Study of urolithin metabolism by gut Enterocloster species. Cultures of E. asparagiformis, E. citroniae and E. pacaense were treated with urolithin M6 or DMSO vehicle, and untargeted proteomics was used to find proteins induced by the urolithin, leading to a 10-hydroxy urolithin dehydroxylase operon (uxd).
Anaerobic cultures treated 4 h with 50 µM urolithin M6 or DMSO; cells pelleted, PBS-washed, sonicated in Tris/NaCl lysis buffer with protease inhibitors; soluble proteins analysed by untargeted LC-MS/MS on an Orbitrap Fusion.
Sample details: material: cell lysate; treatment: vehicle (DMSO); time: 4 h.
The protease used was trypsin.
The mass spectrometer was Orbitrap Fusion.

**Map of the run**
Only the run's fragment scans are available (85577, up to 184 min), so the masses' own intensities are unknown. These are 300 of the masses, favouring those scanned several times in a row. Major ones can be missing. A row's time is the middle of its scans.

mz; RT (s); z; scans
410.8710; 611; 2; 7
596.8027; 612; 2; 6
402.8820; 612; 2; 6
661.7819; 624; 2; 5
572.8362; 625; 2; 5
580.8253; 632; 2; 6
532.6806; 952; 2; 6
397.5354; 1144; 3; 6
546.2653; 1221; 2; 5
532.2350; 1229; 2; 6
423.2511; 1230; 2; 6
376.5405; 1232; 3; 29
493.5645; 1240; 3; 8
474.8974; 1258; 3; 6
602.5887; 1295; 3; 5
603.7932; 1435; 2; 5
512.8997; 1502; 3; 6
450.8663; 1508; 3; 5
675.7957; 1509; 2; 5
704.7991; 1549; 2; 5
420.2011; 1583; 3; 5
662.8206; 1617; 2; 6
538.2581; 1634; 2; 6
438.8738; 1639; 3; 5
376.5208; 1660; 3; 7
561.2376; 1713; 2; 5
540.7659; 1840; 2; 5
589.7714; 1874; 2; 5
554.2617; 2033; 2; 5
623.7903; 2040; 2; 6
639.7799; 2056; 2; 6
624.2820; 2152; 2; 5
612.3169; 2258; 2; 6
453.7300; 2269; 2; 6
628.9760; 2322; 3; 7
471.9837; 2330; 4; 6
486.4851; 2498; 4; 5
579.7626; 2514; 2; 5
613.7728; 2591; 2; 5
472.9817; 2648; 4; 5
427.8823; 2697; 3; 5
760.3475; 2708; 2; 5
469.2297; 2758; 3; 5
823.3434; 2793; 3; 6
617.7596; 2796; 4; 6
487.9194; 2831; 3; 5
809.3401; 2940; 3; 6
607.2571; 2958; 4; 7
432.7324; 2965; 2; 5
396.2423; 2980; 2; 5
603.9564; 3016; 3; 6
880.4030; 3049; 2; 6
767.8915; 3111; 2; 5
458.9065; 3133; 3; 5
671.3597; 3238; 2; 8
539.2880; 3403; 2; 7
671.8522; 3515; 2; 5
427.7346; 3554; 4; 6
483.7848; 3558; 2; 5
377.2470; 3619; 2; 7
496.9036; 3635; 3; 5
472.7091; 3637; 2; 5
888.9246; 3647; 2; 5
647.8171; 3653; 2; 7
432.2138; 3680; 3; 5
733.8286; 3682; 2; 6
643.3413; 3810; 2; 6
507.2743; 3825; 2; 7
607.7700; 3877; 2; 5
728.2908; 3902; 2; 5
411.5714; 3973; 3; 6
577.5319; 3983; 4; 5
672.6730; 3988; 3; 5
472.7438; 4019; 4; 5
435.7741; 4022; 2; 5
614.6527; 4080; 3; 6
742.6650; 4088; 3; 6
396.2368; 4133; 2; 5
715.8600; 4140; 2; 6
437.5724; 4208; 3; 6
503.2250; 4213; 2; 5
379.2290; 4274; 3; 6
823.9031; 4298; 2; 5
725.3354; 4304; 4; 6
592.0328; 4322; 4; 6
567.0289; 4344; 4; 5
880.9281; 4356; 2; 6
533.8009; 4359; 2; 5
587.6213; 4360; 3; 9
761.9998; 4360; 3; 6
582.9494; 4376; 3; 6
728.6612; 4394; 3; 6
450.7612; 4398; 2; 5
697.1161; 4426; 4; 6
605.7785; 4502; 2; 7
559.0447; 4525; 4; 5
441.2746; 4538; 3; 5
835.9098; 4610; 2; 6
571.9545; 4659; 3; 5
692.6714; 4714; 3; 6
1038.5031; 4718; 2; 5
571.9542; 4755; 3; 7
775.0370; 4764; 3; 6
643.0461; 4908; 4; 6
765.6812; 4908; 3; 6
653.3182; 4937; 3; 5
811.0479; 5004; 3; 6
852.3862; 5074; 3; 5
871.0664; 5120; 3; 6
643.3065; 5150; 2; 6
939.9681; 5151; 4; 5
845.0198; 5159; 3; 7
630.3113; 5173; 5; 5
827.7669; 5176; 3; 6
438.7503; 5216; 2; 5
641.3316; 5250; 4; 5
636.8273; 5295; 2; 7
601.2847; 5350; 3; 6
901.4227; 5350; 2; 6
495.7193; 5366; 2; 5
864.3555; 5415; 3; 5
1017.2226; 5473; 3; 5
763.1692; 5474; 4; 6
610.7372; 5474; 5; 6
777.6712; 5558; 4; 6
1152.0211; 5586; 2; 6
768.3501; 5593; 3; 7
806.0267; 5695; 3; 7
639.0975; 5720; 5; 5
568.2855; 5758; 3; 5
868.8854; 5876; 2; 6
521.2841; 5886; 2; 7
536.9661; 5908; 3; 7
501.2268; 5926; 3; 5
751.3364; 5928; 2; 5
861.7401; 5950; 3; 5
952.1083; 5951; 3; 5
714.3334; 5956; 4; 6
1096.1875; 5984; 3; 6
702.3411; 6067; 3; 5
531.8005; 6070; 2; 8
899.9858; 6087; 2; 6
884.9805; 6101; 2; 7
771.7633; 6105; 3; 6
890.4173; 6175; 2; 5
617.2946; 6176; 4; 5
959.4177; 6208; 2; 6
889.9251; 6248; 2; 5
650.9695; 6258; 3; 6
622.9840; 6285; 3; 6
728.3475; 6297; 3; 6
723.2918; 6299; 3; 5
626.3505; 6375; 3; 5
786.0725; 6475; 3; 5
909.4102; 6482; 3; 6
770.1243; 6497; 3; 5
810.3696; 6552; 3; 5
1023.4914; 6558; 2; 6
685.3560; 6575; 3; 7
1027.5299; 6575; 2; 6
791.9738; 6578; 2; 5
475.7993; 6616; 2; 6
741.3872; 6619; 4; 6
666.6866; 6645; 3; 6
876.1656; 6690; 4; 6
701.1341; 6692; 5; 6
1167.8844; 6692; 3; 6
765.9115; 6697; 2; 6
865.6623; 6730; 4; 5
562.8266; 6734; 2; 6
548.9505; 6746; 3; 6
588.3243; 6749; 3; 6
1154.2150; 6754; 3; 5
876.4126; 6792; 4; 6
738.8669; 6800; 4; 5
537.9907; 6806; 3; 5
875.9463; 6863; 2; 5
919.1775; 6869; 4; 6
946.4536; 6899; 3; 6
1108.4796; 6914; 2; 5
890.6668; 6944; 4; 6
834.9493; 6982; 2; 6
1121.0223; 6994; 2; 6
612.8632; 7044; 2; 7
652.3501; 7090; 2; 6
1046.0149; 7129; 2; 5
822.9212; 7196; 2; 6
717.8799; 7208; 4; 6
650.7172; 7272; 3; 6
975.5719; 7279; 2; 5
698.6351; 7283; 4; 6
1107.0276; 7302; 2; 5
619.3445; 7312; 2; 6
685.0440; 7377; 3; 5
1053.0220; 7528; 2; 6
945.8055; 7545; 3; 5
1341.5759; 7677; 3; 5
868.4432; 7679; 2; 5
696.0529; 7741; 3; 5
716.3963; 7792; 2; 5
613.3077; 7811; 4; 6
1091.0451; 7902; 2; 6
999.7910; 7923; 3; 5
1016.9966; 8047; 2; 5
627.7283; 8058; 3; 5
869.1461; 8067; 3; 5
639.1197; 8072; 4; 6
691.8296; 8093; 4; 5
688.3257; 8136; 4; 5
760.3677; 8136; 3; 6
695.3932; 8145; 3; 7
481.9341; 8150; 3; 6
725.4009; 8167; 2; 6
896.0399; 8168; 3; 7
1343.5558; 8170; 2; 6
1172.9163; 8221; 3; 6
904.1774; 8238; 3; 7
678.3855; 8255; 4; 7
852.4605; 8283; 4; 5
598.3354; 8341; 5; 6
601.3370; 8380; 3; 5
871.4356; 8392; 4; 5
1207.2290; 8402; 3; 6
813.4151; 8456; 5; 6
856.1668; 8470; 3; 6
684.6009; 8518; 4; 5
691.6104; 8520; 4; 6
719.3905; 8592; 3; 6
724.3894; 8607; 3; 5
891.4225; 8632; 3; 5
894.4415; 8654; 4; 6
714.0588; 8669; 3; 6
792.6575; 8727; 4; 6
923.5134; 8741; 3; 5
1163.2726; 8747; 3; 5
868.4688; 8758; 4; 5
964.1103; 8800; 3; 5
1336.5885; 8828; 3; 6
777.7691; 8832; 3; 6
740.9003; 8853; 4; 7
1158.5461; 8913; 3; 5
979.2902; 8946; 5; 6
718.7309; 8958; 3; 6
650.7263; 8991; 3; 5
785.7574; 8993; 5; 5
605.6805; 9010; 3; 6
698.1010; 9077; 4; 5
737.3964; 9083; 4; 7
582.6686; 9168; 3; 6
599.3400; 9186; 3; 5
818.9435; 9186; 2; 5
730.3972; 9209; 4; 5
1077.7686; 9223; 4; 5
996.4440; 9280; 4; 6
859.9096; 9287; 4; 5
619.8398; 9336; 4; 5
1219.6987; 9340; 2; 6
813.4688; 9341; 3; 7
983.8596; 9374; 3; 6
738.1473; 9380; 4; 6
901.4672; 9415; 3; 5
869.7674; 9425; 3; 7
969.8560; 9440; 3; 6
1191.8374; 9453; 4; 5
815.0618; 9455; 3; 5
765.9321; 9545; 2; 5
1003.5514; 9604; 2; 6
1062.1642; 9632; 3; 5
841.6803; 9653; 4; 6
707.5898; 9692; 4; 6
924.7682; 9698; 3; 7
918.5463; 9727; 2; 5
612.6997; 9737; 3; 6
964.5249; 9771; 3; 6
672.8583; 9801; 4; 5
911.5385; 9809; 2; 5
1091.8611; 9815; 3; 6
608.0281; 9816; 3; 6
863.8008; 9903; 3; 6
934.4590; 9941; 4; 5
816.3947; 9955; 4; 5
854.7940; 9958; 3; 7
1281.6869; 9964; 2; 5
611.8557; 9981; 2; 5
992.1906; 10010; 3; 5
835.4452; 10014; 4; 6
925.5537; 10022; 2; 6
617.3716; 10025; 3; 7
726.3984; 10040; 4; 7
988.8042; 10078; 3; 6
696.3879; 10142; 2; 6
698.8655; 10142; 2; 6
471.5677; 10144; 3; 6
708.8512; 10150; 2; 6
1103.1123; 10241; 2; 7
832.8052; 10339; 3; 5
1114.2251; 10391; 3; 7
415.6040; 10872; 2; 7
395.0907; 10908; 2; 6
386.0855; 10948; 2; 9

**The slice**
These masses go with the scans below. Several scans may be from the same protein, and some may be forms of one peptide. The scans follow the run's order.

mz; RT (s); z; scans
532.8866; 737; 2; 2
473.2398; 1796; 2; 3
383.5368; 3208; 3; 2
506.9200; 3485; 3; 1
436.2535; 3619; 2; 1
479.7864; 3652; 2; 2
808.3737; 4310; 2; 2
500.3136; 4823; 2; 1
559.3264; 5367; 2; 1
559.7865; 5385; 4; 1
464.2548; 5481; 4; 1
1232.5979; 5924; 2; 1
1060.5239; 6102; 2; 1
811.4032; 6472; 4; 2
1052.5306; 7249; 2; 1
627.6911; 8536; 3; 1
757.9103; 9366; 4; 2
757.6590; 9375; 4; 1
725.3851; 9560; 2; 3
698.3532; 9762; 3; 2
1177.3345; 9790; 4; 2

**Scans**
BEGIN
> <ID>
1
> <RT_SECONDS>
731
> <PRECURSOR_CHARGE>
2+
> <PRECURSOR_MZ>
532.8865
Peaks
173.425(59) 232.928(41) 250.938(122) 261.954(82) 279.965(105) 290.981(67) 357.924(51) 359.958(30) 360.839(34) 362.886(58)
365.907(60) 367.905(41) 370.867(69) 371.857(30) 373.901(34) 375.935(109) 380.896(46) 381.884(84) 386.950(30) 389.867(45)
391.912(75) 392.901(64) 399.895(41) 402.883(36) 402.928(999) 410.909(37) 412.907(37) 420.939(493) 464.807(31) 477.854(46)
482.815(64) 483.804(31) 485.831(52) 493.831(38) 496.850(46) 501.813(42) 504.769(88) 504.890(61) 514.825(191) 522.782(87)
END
Putative peptide: not identified

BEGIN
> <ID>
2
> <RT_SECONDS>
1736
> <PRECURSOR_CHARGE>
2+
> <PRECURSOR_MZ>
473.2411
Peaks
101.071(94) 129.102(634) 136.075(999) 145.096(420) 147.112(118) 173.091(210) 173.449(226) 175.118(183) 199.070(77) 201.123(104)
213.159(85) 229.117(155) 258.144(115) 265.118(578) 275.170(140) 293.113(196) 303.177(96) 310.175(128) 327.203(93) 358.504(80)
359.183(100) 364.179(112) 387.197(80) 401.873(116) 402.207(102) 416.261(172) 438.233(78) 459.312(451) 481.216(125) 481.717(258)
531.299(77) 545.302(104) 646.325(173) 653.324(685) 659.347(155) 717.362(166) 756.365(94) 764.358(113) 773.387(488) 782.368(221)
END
Putative peptide: TANNELQR
Chance of being right: 99%
Source protein: histidine kinase (ABID13_004716, A0AA41FJW7, Enterocloster citroniae)
Fragment ions: {"Q immonium": 101.071, "a2+": 145.096, "b2+": 173.091, "y1+": 175.118, "y2+": 303.177, "y6++": 387.197, "y3+": 416.261, "y4+": 545.302, "y5+": 659.347, "y6-NH3+": 756.365, "y6+": 773.387}

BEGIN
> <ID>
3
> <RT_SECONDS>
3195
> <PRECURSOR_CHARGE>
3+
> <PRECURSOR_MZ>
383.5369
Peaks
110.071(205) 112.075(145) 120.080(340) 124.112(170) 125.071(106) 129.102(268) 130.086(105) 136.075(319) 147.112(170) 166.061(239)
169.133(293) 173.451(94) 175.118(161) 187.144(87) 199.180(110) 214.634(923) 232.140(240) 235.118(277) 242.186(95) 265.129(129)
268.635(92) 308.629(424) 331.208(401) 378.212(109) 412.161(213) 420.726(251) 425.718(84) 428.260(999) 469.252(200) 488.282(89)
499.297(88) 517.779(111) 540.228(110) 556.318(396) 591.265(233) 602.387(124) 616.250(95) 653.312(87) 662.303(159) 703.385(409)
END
Putative peptide: NPPHFGAPVGR
Chance of being right: 99%
Source protein: Aldose 1-epimerase (GPL26_17950, A0AA41FGX6, Enterocloster citroniae)
Fragment ions: {"H immonium": 110.071, "F immonium": 120.080, "y1+": 175.118, "y4++": 214.634, "y2+": 232.140, "int. PH": 235.118, "y3+": 331.208, "y8++": 420.726, "y4+": 428.260, "y9++": 469.252, "y5+": 499.297, "y10++": 517.779, "y6+": 556.318, "y7+": 703.385}

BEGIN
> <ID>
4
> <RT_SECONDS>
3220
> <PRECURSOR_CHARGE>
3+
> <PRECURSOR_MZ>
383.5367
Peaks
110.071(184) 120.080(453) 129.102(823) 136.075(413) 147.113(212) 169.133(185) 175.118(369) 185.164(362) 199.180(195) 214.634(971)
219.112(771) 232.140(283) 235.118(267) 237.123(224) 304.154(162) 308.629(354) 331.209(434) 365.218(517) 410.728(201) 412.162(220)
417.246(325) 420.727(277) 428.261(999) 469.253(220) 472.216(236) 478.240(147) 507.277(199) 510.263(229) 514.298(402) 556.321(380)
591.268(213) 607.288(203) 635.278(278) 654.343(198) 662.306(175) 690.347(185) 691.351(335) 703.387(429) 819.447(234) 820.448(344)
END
The same precursor as scan 3 and at about the same time. The peaks in common include scan 3's y2+, y3+, y4+, y4++, y6+, y7+, y8++ and y9++.
Putative peptide: NPPHFGAPVGR
Chance of being right: 99%
Source protein: Aldose 1-epimerase (GPL26_17950, A0AA41FGX6, Enterocloster citroniae)
Fragment ions: {"H immonium": 110.071, "F immonium": 120.080, "y1+": 175.118, "y4++": 214.634, "y2+": 232.140, "y3+": 331.209, "y8++": 420.727, "y4+": 428.261, "y9++": 469.253, "y6+": 556.321, "y7+": 703.387}

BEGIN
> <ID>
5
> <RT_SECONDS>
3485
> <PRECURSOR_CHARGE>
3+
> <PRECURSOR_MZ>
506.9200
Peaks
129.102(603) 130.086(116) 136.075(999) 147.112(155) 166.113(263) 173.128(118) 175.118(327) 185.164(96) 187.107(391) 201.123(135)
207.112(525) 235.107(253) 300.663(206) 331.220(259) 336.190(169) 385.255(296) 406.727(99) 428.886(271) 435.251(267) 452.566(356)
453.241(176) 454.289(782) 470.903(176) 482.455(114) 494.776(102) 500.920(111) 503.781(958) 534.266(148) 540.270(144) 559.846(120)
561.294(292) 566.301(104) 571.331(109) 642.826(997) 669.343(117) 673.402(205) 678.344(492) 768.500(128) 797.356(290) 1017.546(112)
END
Putative peptide: YAYDHGLVPGDRR
Chance of being right: 99%
Source protein: Diaminopimelate epimerase (dapF, C0CXE3, [Clostridium] asparagiforme)
Fragment ions: {"Y immonium": 136.075, "y2++": 166.113, "y1+": 175.118, "a2+": 207.112, "b2+": 235.107, "y5++": 300.663, "y2+": 331.220, "y11+++": 428.886, "y8++": 435.251, "y12+++": 452.566, "y9-H2O++": 494.776, "precursor-H2O+++": 500.920, "y9++": 503.781, "y10++": 561.294, "y11++": 642.826, "y12-H2O++": 669.343, "y12++": 678.344}

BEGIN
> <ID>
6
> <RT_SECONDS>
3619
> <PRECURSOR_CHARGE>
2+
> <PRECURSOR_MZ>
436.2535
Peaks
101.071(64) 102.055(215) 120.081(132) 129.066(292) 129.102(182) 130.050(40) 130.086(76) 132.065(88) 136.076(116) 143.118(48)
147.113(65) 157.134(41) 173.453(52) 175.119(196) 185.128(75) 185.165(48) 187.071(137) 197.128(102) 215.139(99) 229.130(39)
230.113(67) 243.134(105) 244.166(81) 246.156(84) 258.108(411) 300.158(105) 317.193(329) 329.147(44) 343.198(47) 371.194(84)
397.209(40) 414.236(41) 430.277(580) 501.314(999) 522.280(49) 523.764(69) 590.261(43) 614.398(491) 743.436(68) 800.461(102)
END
Putative peptide: AGELALAAR
Chance of being right: 99%
Source protein: Aldose 1-epimerase (GPL26_17950, A0AA41FGX6, Enterocloster citroniae)
Fragment ions: {"a2+": 101.071, "E immonium": 102.055, "b2+": 129.066, "int. LA-CO": 157.134, "y1+": 175.119, "int. LA": 185.128, "int. GE": 187.071, "int. EL-CO": 215.139, "y2-NH3+": 229.130, "a3+": 230.113, "int. EL": 243.134, "y2+": 246.156, "b3+": 258.108, "y3+": 317.193, "a4+": 343.198, "b4+": 371.194, "y4+": 430.277, "y5+": 501.314, "y6+": 614.398, "y7+": 743.436, "y8+": 800.461}

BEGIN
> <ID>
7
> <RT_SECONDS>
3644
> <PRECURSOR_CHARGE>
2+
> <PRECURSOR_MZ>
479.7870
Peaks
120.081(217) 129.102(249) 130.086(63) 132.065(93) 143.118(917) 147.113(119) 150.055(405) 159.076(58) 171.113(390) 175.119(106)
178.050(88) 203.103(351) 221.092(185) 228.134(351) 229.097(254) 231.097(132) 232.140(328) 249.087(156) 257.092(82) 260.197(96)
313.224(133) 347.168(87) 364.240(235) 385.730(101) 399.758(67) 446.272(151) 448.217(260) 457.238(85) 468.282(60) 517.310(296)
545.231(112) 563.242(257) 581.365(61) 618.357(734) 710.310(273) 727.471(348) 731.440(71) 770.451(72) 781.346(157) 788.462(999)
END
Putative peptide: AVGLTATVAR
Chance of being right: 99%
Source protein: 23S rRNA (Guanosine(2251)-2'-O)-methyltransferase RlmB (rlmB, A0A3E2VQD3, Enterocloster citroniae)
Fragment ions: {"a2+": 143.118, "b2+": 171.113, "y1+": 175.119, "b3+": 228.134, "y8-H2O++": 385.730, "y4+": 446.272, "y5+": 517.310, "y6+": 618.357, "y7+": 731.440, "y8-H2O+": 770.451, "y8+": 788.462}

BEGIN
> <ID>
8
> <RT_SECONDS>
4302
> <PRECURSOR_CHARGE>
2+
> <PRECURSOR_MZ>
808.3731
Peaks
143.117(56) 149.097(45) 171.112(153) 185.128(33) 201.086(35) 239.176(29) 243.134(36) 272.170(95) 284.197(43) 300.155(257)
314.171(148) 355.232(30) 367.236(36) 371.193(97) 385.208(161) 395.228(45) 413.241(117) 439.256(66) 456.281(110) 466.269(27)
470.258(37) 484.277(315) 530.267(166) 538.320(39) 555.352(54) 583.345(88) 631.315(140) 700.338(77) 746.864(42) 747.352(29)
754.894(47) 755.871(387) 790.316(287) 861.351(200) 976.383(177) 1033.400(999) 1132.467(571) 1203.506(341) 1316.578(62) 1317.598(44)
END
Putative peptide: unknown

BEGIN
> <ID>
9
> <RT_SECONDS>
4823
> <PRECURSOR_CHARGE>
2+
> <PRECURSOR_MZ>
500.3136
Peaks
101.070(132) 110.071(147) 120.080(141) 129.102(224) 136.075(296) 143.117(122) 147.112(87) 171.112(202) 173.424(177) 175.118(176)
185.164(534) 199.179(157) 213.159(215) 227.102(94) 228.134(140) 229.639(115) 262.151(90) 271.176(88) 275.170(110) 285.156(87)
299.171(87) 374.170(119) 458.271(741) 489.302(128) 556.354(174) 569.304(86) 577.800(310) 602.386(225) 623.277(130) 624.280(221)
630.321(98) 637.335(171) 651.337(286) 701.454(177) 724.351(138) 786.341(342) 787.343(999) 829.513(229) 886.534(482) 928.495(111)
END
Putative peptide: IGGAVLTIAGK
Chance of being right: 99%
Source protein: Aldose 1-epimerase (GPL26_17950, A0AA41FGX6, Enterocloster citroniae)
Fragment ions: {"y1-H2O+": 129.102, "a2+": 143.117, "y1+": 147.112, "b2+": 171.112, "b3+": 228.134, "a4+": 271.176, "y3+": 275.170, "int. GGAV": 285.156, "b4+": 299.171, "y5+": 489.302, "y6+": 602.386, "y7+": 701.454, "y9+": 829.513, "y10+": 886.534}

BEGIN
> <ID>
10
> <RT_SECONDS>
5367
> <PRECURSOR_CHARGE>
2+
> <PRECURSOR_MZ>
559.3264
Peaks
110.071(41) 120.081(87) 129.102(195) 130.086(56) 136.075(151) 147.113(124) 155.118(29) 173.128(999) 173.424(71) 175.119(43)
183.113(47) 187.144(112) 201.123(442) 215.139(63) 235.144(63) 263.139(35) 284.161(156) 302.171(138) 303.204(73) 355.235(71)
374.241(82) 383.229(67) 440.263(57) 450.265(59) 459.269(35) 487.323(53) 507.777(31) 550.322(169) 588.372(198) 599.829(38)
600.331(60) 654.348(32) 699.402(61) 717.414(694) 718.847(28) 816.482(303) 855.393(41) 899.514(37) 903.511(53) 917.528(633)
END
Putative peptide: SLTVETLAGVK
Chance of being right: 99%
Source protein: Diaminopimelate epimerase (dapF, C0CXE3, [Clostridium] asparagiforme)
Fragment ions: {"y1-H2O+": 129.102, "y1-NH3+": 130.086, "y1+": 147.113, "a2+": 173.128, "b2-H2O+": 183.113, "int. LT-CO": 187.144, "b2+": 201.123, "int. LT": 215.139, "b3-H2O+": 284.161, "b3+": 302.171, "y3+": 303.204, "y4+": 374.241, "b4-H2O+": 383.229, "y9-H2O++": 450.265, "y9++": 459.269, "y5+": 487.323, "precursor-H2O++": 550.322, "y6+": 588.372, "y7-H2O+": 699.402, "y7+": 717.414, "y8+": 816.482, "y9-H2O+": 899.514, "y9+": 917.528}

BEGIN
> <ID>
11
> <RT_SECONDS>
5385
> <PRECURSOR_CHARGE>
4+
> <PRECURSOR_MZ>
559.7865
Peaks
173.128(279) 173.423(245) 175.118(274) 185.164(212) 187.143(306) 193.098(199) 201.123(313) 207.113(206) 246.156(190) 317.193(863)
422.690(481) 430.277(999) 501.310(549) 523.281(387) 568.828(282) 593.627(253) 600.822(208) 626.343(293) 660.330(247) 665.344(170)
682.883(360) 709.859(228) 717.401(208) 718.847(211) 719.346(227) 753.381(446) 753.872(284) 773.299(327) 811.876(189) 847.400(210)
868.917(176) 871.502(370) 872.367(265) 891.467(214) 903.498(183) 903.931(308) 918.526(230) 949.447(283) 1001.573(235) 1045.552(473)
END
Compared with scan 6, the neutral mass is about 1364.62 Da heavier. Recurring here: that scan's y1+, y2+, y3+, y4+ and y5+.
Putative peptide: GYDHNWVLDHKAGELALAAR
Chance of being right: 99%
Source protein: Aldose 1-epimerase (GPL26_17950, A0AA41FGX6, Enterocloster citroniae)
Fragment ions: {"y1+": 175.118, "a2+": 193.098, "y2+": 246.156, "y3+": 317.193, "y4+": 430.277, "y5+": 501.310, "y11++": 568.828, "y12++": 626.343, "y13++": 682.883, "b6+": 773.299, "b14++": 811.876, "y9+": 871.502, "b7+": 872.367, "b16++": 903.931}

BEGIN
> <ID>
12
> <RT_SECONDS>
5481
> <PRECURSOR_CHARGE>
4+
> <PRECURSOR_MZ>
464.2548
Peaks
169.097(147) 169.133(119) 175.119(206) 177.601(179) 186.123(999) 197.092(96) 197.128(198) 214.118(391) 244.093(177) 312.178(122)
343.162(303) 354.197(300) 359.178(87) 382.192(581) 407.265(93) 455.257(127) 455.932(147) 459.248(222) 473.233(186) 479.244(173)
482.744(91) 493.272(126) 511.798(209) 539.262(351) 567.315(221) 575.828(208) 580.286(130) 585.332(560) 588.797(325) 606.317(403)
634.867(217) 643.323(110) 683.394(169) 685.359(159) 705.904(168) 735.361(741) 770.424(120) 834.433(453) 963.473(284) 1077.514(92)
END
Putative peptide: VNTEFIQLVDRNHIR
Chance of being right: 99%
Source protein: Diaminopimelate epimerase (dapF, C0CXE3, [Clostridium] asparagiforme)
Fragment ions: {"y1+": 175.119, "a2+": 186.123, "b2-NH3+": 197.092, "b2+": 214.118, "y7++": 455.257, "y8++": 511.798, "y9-NH3++": 567.315, "y9++": 575.828, "y11++": 705.904, "y12++": 770.424}

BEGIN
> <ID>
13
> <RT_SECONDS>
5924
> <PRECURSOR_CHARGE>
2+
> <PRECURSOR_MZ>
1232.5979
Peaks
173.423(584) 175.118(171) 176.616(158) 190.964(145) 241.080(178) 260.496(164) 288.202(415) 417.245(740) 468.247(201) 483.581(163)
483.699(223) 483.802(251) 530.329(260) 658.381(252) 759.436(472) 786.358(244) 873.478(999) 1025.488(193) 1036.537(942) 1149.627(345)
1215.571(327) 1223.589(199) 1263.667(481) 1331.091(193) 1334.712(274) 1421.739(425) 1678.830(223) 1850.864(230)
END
Putative peptide: ALTEAQGDQESANLYNTQIEIR
Chance of being right: 99%
Source protein: Sodium pump decarboxylase, gamma subunit (GPL26_09410, A0AA41FDG9, Enterocloster citroniae)
Fragment ions: {"y1+": 175.118, "y2+": 288.202, "y3+": 417.245, "b5-H2O+": 468.247, "y4+": 530.329, "y5+": 658.381, "y6+": 759.436, "b8+": 786.358, "y7+": 873.478, "y18++": 1025.488, "y8+": 1036.537, "y9+": 1149.627, "precursor-H2O++": 1223.589, "y10+": 1263.667, "y11+": 1334.712, "y12+": 1421.739, "y14+": 1678.830, "y16+": 1850.864}

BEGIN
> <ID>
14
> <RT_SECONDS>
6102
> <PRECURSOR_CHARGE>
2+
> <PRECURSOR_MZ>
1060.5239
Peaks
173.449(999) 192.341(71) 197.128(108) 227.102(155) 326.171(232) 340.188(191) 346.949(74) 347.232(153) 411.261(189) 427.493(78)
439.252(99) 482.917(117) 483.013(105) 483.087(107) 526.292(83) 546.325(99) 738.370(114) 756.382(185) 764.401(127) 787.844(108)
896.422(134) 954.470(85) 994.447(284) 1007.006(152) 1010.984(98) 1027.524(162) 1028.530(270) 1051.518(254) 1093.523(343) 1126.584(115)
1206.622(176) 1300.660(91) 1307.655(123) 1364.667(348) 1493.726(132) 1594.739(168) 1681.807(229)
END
Putative peptide: VPEISTEGTLVDDAM[Oxidation]AQSLK
Chance of being right: 99%
Source protein: Sodium pump decarboxylase, gamma subunit (GPL26_09410, A0AA41FDG9, Enterocloster citroniae)
Fragment ions: {"b2+": 197.128, "int. PE": 227.102, "b3+": 326.171, "int. PEI": 340.188, "y3+": 347.232, "a4+": 411.261, "b4+": 439.252, "b5+": 526.292, "y5+": 546.325, "b7-H2O+": 738.370, "b7+": 756.382, "y7+": 764.401, "b9-H2O+": 896.422, "y9+": 994.447, "y19++": 1010.984, "b10+": 1027.524, "precursor-CH4SO++": 1028.530, "precursor-H2O++": 1051.518, "y10+": 1093.523, "b11+": 1126.584, "y11+": 1206.622, "y12+": 1307.655, "y13+": 1364.667, "y14+": 1493.726, "y15+": 1594.739, "y16+": 1681.807}

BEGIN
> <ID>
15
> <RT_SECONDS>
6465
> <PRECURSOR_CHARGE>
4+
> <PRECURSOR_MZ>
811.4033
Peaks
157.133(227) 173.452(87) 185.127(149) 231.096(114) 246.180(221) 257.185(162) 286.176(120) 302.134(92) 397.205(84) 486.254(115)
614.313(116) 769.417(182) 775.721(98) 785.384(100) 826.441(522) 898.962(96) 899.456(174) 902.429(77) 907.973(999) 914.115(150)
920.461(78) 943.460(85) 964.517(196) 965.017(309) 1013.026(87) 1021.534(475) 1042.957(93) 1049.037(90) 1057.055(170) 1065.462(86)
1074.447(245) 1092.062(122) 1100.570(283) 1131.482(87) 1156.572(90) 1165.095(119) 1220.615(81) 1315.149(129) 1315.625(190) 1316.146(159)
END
Putative peptide: ALTEAQGDQESANLYNTQIEIRHELGDVK
Chance of being right: 99%
Source protein: Sodium pump decarboxylase, gamma subunit (GPL26_09410, A0AA41FDG9, Enterocloster citroniae)
Fragment ions: {"a2+": 157.133, "b2+": 185.127, "int. TE": 231.096, "y2+": 246.180, "b3+": 286.176, "int. TEA": 302.134, "b4-H2O+": 397.205, "b5+": 486.254, "b6+": 614.313, "y13++": 769.417, "y14++": 826.441, "y15-H2O++": 898.962, "y15-NH3++": 899.456, "y15++": 907.973, "y25+++": 943.460, "y16++": 964.517, "y16++ M+1": 965.017, "y17-NH3++": 1013.026, "y17++": 1021.534, "y18++": 1057.055, "y19-NH3++": 1092.062, "y19++": 1100.570, "y20-NH3++": 1156.572, "y20++": 1165.095, "y21-NH3++": 1220.615, "y23++": 1315.149}

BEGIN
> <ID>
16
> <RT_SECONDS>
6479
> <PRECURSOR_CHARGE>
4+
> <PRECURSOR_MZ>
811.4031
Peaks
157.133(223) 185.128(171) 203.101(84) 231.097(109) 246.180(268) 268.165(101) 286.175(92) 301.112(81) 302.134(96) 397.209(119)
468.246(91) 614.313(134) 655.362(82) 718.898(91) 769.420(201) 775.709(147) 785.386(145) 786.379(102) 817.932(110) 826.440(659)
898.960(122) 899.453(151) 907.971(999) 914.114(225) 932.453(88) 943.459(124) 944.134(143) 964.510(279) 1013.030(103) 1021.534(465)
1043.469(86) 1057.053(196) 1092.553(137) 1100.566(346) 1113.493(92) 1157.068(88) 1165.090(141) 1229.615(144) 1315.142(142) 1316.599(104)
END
The same precursor as scan 15 and at about the same time. Shared peaks include that scan's y15++, y16++, y17++, y18++, y19++, y20++, y23++ and y25+++.
Putative peptide: ALTEAQGDQESANLYNTQIEIRHELGDVK
Chance of being right: 99%
Source protein: Sodium pump decarboxylase, gamma subunit (GPL26_09410, A0AA41FDG9, Enterocloster citroniae)
Fragment ions: {"a2+": 157.133, "b2+": 185.128, "int. TE-CO": 203.101, "int. TE": 231.097, "y2+": 246.180, "b3-H2O+": 268.165, "b3+": 286.175, "int. QGD": 301.112, "int. TEA": 302.134, "b4-H2O+": 397.209, "b5-H2O+": 468.246, "b6+": 614.313, "y12++": 718.898, "y13++": 769.420, "y14-NH3++": 817.932, "y14++": 826.440, "y15-H2O++": 898.960, "y15-NH3++": 899.453, "y15++": 907.971, "y25+++": 943.459, "y16++": 964.510, "y17-NH3++": 1013.030, "y17++": 1021.534, "b10+": 1043.469, "y18++": 1057.053, "y19++": 1100.566, "y20++": 1165.090, "y23++": 1315.142}

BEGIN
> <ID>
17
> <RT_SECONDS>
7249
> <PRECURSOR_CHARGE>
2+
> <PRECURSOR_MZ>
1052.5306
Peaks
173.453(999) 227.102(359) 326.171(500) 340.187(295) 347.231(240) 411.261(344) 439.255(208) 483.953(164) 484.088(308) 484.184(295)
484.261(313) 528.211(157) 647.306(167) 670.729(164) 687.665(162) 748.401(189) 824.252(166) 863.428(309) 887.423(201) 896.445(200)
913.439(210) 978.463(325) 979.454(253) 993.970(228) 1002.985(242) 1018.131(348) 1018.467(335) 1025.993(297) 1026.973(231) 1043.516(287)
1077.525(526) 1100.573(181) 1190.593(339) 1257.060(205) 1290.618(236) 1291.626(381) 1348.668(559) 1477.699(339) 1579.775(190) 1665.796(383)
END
Compared with scan 14, this peptide measures about 15.99 Da lighter. Recurring here: that scan's b3+, b4+ and y3+. Moved by the same mass: that scan's y7+ to 748.401, y9+ to 978.463, y10+ to 1077.525, y13+ to 1348.668, y16+ to 1665.796.
Putative peptide: VPEISTEGTLVDDAMAQSLK
Chance of being right: 99%
Source protein: Sodium pump decarboxylase, gamma subunit (GPL26_09410, A0AA41FDG9, Enterocloster citroniae)
Fragment ions: {"int. PE": 227.102, "b3+": 326.171, "int. PEI": 340.187, "y3+": 347.231, "a4+": 411.261, "b4+": 439.255, "y7+": 748.401, "y8+": 863.428, "b9-H2O+": 896.445, "y9+": 978.463, "y19-H2O++": 993.970, "y19++": 1002.985, "precursor-H2O++": 1043.516, "y10+": 1077.525, "y11+": 1190.593, "y13+": 1348.668, "y14+": 1477.699, "y16+": 1665.796}

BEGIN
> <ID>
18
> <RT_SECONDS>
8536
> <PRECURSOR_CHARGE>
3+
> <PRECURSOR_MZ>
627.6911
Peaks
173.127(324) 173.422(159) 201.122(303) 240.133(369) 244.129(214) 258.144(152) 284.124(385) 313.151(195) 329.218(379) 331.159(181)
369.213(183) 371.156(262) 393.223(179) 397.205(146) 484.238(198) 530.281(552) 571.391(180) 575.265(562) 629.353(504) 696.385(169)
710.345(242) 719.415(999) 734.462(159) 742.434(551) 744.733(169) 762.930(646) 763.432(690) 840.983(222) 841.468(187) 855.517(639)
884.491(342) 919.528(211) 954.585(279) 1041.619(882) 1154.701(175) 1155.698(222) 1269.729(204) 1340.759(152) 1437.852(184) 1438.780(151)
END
Putative peptide: ISGVSPADISVLLVHFAR
Chance of being right: 99%
Source protein: tRNA uridine 5-carboxymethylaminomethyl modification enzyme MnmG (mnmG, A0ABV1D691, Enterocloster hominis)
Fragment ions: {"a2+": 173.127, "b2+": 201.122, "b3-H2O+": 240.133, "int. SGV": 244.129, "b3+": 258.144, "int. PAD": 284.124, "int. SGVS": 331.159, "int. SPAD": 371.156, "y3+": 393.223, "int. PADI": 397.205, "int. PADIS": 484.238, "y4+": 530.281, "y5+": 629.353, "y13++": 719.415, "y6+": 742.434, "y14++": 762.930, "y14++ M+1": 763.432, "y7+": 855.517, "y17++": 884.491, "y8+": 954.585, "y9+": 1041.619, "y10+": 1154.701, "y10+ M+1": 1155.698, "y11+": 1269.729, "y12+": 1340.759}

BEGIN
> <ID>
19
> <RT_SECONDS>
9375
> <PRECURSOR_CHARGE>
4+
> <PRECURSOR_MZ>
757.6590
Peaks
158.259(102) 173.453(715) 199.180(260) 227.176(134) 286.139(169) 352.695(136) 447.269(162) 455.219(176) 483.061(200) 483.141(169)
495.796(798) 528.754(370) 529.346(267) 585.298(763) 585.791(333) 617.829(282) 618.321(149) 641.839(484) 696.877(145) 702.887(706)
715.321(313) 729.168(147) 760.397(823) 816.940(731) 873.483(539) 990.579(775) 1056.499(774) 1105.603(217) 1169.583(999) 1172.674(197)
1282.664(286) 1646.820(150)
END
Putative peptide: AAEEKGEPPFLILLDGIEDPHNLGAIIR
Chance of being right: 90%
Source protein: 23S rRNA (Guanosine(2251)-2'-O)-methyltransferase RlmB (rlmB, A0A3E2VQD3, Enterocloster citroniae)
Fragment ions: {"int. LI-CO": 199.180, "int. LI": 227.176, "int. LDG": 286.139, "y8++": 447.269, "b9++": 455.219, "y9++": 495.796, "b10++": 528.754, "y5+": 529.346, "b11++": 585.298, "y11++": 617.829, "b12++": 641.839, "y13++": 702.887, "b7+": 715.321, "y14++": 760.397, "y15++": 816.940, "y16++": 873.483, "y9+": 990.579, "b10+": 1056.499, "y10+": 1105.603, "b11+": 1169.583, "b12+": 1282.664}

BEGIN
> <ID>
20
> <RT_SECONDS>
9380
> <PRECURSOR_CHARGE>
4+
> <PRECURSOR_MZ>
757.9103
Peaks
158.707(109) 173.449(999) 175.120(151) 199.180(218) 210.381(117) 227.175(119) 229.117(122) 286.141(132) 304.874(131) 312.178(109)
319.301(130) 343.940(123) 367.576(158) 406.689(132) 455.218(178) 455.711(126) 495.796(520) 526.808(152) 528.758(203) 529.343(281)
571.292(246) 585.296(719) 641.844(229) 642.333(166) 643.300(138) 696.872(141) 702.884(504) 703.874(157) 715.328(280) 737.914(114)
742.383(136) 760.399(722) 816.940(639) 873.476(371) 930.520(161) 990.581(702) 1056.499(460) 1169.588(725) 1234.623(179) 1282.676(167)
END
Putative peptide: AAEEKGEPPFLILLDGIEDPHNLGAIIR with an M+1 precursor
Chance of being right: 90%
Source protein: 23S rRNA (Guanosine(2251)-2'-O)-methyltransferase RlmB (rlmB, A0A3E2VQD3, Enterocloster citroniae)
Fragment ions: {"y1+": 175.120, "int. LI-CO": 199.180, "int. LI": 227.175, "int. LD": 229.117, "int. LDG": 286.141, "b8++": 406.689, "b9++": 455.218, "y9++": 495.796, "b10++": 528.758, "y5+": 529.343, "b11++": 585.296, "b12++": 641.844, "y13++": 702.884, "b7+": 715.328, "y14++": 760.399, "y15++": 816.940, "y16++": 873.476, "y9+": 990.581, "b10+": 1056.499, "b11+": 1169.588, "b12+": 1282.676}

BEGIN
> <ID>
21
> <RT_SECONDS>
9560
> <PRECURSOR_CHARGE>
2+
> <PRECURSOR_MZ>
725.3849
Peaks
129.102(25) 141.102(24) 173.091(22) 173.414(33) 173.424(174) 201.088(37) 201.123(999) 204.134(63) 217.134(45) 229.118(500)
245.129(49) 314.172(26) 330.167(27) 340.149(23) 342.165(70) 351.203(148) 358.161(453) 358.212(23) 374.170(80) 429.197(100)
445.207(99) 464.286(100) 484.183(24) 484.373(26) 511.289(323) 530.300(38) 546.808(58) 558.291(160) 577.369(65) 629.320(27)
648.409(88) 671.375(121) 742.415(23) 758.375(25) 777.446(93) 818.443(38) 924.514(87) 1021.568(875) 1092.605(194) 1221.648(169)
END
Putative peptide: DIEAPFEALIFGK
Chance of being right: 99%
Source protein: Aldose 1-epimerase (GPL26_17950, A0AA41FGX6, Enterocloster citroniae)
Fragment ions: {"y1-H2O+": 129.102, "int. EA-CO": 173.091, "int. EA": 201.088, "a2+": 201.123, "y2+": 204.134, "int. PF-CO": 217.134, "b2+": 229.118, "int. PF": 245.129, "int. IEA": 314.172, "a3+": 330.167, "b3-H2O+": 340.149, "y3+": 351.203, "b3+": 358.161, "int. PFE": 374.170, "b4+": 429.197, "int. EAPF": 445.207, "y4+": 464.286, "y9++": 511.289, "y10++": 546.808, "int. PFEAL": 558.291, "y5+": 577.369, "y6+": 648.409, "int. PFEALI": 671.375, "y7+": 777.446, "y8+": 924.514, "y9+": 1021.568, "y10+": 1092.605, "y11+": 1221.648}

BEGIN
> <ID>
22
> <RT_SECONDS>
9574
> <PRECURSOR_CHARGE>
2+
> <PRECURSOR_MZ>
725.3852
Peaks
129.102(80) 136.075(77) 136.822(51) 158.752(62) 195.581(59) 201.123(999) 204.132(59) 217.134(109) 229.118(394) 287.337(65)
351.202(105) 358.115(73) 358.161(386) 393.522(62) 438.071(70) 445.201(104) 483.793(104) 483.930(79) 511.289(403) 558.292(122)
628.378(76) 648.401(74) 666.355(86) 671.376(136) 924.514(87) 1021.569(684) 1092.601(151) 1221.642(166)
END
The same precursor as scan 21 and at about the same time. Recurring here: scan 21's y2+, y3+, y6+, y8+, y9+, y9++, y10+ and y11+.
Putative peptide: DIEAPFEALIFGK
Chance of being right: 99%
Source protein: Aldose 1-epimerase (GPL26_17950, A0AA41FGX6, Enterocloster citroniae)
Fragment ions: {"y1-H2O+": 129.102, "a2+": 201.123, "y2+": 204.132, "b2+": 229.118, "y3+": 351.202, "b3+": 358.161, "y9++": 511.289, "int. PFEAL": 558.292, "y6+": 648.401, "int. PFEALI": 671.376, "y8+": 924.514, "y9+": 1021.569, "y10+": 1092.601, "y11+": 1221.642}

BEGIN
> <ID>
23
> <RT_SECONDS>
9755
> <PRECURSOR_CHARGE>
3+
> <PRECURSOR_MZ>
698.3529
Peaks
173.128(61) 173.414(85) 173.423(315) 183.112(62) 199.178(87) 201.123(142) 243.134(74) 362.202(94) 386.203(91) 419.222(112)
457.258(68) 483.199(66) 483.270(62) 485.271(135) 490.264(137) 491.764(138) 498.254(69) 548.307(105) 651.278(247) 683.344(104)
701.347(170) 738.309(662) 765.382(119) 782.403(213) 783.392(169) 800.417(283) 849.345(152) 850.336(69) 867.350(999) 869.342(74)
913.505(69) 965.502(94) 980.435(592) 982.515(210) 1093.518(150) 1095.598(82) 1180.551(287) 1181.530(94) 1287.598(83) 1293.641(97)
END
Putative peptide: LSNAVDTVISLIESC[+58.0055]AGSQK
Chance of being right: 90%
Source protein: UDP-N-acetylglucosamine--N-acetylmuramyl-(pentapeptide) pyrophosphoryl-undecaprenol N-acetylglucosamine transferase (murG, C0CUP5, [Clostridium] asparagiforme)
Fragment ions: {"a2+": 173.128, "b2-H2O+": 183.112, "b2+": 201.123, "int. IE": 243.134, "y3+": 362.202, "b4+": 386.203, "y4+": 419.222, "b5+": 485.271, "y5+": 490.264, "y6+": 651.278, "b7-H2O+": 683.344, "b7+": 701.347, "y7+": 738.309, "b8-H2O+": 782.403, "b8-NH3+": 783.392, "b8+": 800.417, "y8-H2O+": 849.345, "y8+": 867.350, "b9+": 913.505, "y9+": 980.435, "b10-H2O+": 982.515, "y10+": 1093.518, "b11-H2O+": 1095.598, "y11+": 1180.551, "y12+": 1293.641}

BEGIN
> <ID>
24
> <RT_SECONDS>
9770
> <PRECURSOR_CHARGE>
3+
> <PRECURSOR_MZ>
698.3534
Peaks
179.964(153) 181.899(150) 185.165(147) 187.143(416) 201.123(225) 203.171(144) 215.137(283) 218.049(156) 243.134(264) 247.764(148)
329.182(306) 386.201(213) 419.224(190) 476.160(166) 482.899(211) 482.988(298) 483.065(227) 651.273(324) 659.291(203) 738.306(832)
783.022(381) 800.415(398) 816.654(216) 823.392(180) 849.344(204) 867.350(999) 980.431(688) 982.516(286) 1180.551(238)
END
The same precursor as scan 23 and at about the same time. Shared peaks include scan 23's b4+, b8+, y4+, y6+, y7+, y8+, y9+ and y11+.
Putative peptide: LSNAVDTVISLIESC[+58.0055]AGSQK
Chance of being right: 90%
Source protein: UDP-N-acetylglucosamine--N-acetylmuramyl-(pentapeptide) pyrophosphoryl-undecaprenol N-acetylglucosamine transferase (murG, C0CUP5, [Clostridium] asparagiforme)
Fragment ions: {"b2+": 201.123, "int. IE-CO": 215.137, "int. IE": 243.134, "b4+": 386.201, "y4+": 419.224, "y6+": 651.273, "y7+": 738.306, "b8+": 800.415, "y8-H2O+": 849.344, "y8+": 867.350, "y9+": 980.431, "b10-H2O+": 982.516, "y11+": 1180.551}

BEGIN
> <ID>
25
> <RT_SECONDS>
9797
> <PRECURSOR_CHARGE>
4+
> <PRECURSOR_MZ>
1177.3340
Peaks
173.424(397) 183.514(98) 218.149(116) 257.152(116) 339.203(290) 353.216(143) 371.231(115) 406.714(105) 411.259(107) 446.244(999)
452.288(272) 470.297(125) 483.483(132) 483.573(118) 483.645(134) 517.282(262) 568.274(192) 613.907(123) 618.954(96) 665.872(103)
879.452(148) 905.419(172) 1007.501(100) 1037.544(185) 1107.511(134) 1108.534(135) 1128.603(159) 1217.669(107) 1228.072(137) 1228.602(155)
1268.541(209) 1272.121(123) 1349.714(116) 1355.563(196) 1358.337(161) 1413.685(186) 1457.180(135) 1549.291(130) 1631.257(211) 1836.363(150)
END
Putative peptide: unknown

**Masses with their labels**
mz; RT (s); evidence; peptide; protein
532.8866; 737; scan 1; unknown; -
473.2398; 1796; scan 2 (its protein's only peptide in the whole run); TANNELQR; histidine kinase (A0AA41FJW7) (rests on one peptide)
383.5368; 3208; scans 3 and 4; NPPHFGAPVGR; Aldose 1-epimerase (A0AA41FGX6)
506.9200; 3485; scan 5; YAYDHGLVPGDRR; dapF
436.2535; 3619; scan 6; AGELALAAR; Aldose 1-epimerase (A0AA41FGX6)
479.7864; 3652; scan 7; AVGLTATVAR; rlmB
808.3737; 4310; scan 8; unknown; -
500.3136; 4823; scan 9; IGGAVLTIAGK; Aldose 1-epimerase (A0AA41FGX6)
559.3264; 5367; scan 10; SLTVETLAGVK; dapF
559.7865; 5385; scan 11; GYDHNWVLDHKAGELALAAR; Aldose 1-epimerase (A0AA41FGX6)
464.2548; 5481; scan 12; VNTEFIQLVDRNHIR; dapF
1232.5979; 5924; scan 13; ALTEAQGDQESANLYNTQIEIR; Sodium pump decarboxylase, gamma subunit (A0AA41FDG9)
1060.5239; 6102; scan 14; VPEISTEGTLVDDAM[Oxidation]AQSLK; Sodium pump decarboxylase, gamma subunit (A0AA41FDG9)
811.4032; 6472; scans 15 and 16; ALTEAQGDQESANLYNTQIEIRHELGDVK; Sodium pump decarboxylase, gamma subunit (A0AA41FDG9)
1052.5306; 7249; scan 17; VPEISTEGTLVDDAMAQSLK; Sodium pump decarboxylase, gamma subunit (A0AA41FDG9)
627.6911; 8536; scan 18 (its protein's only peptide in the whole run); ISGVSPADISVLLVHFAR; mnmG (rests on one peptide)
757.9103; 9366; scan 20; AAEEKGEPPFLILLDGIEDPHNLGAIIR with an M+1 precursor; rlmB
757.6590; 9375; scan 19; AAEEKGEPPFLILLDGIEDPHNLGAIIR; rlmB
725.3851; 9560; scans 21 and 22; DIEAPFEALIFGK; Aldose 1-epimerase (A0AA41FGX6)
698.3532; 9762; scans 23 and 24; LSNAVDTVISLIESC[+58.0055]AGSQK; murG
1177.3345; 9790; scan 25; unknown; -

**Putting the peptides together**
- Scans 3, 4, 6, 9, 11, 21 and 22: 5 peptides of Aldose 1-epimerase (GPL26_17950, A0AA41FGX6, Enterocloster citroniae). These scans cover residues 67-77, 82-92 and 237-269 of its 352 residues.
- Scans 5, 10 and 12: 3 peptides of Diaminopimelate epimerase (dapF, C0CXE3, [Clostridium] asparagiforme). These scans cover residues 87-110 and 194-208 of its 283 residues.
- Scans 7, 19 and 20: 2 peptides of 23S rRNA (Guanosine(2251)-2'-O)-methyltransferase RlmB (rlmB, A0A3E2VQD3, Enterocloster citroniae). These scans cover residues 90-117 and 134-143 of its 247 residues.
- Scans 13, 14, 15, 16 and 17: 3 peptides of Sodium pump decarboxylase, gamma subunit (GPL26_09410, A0AA41FDG9, Enterocloster citroniae). These scans cover residues 35-54 and 73-101 of its 269 residues.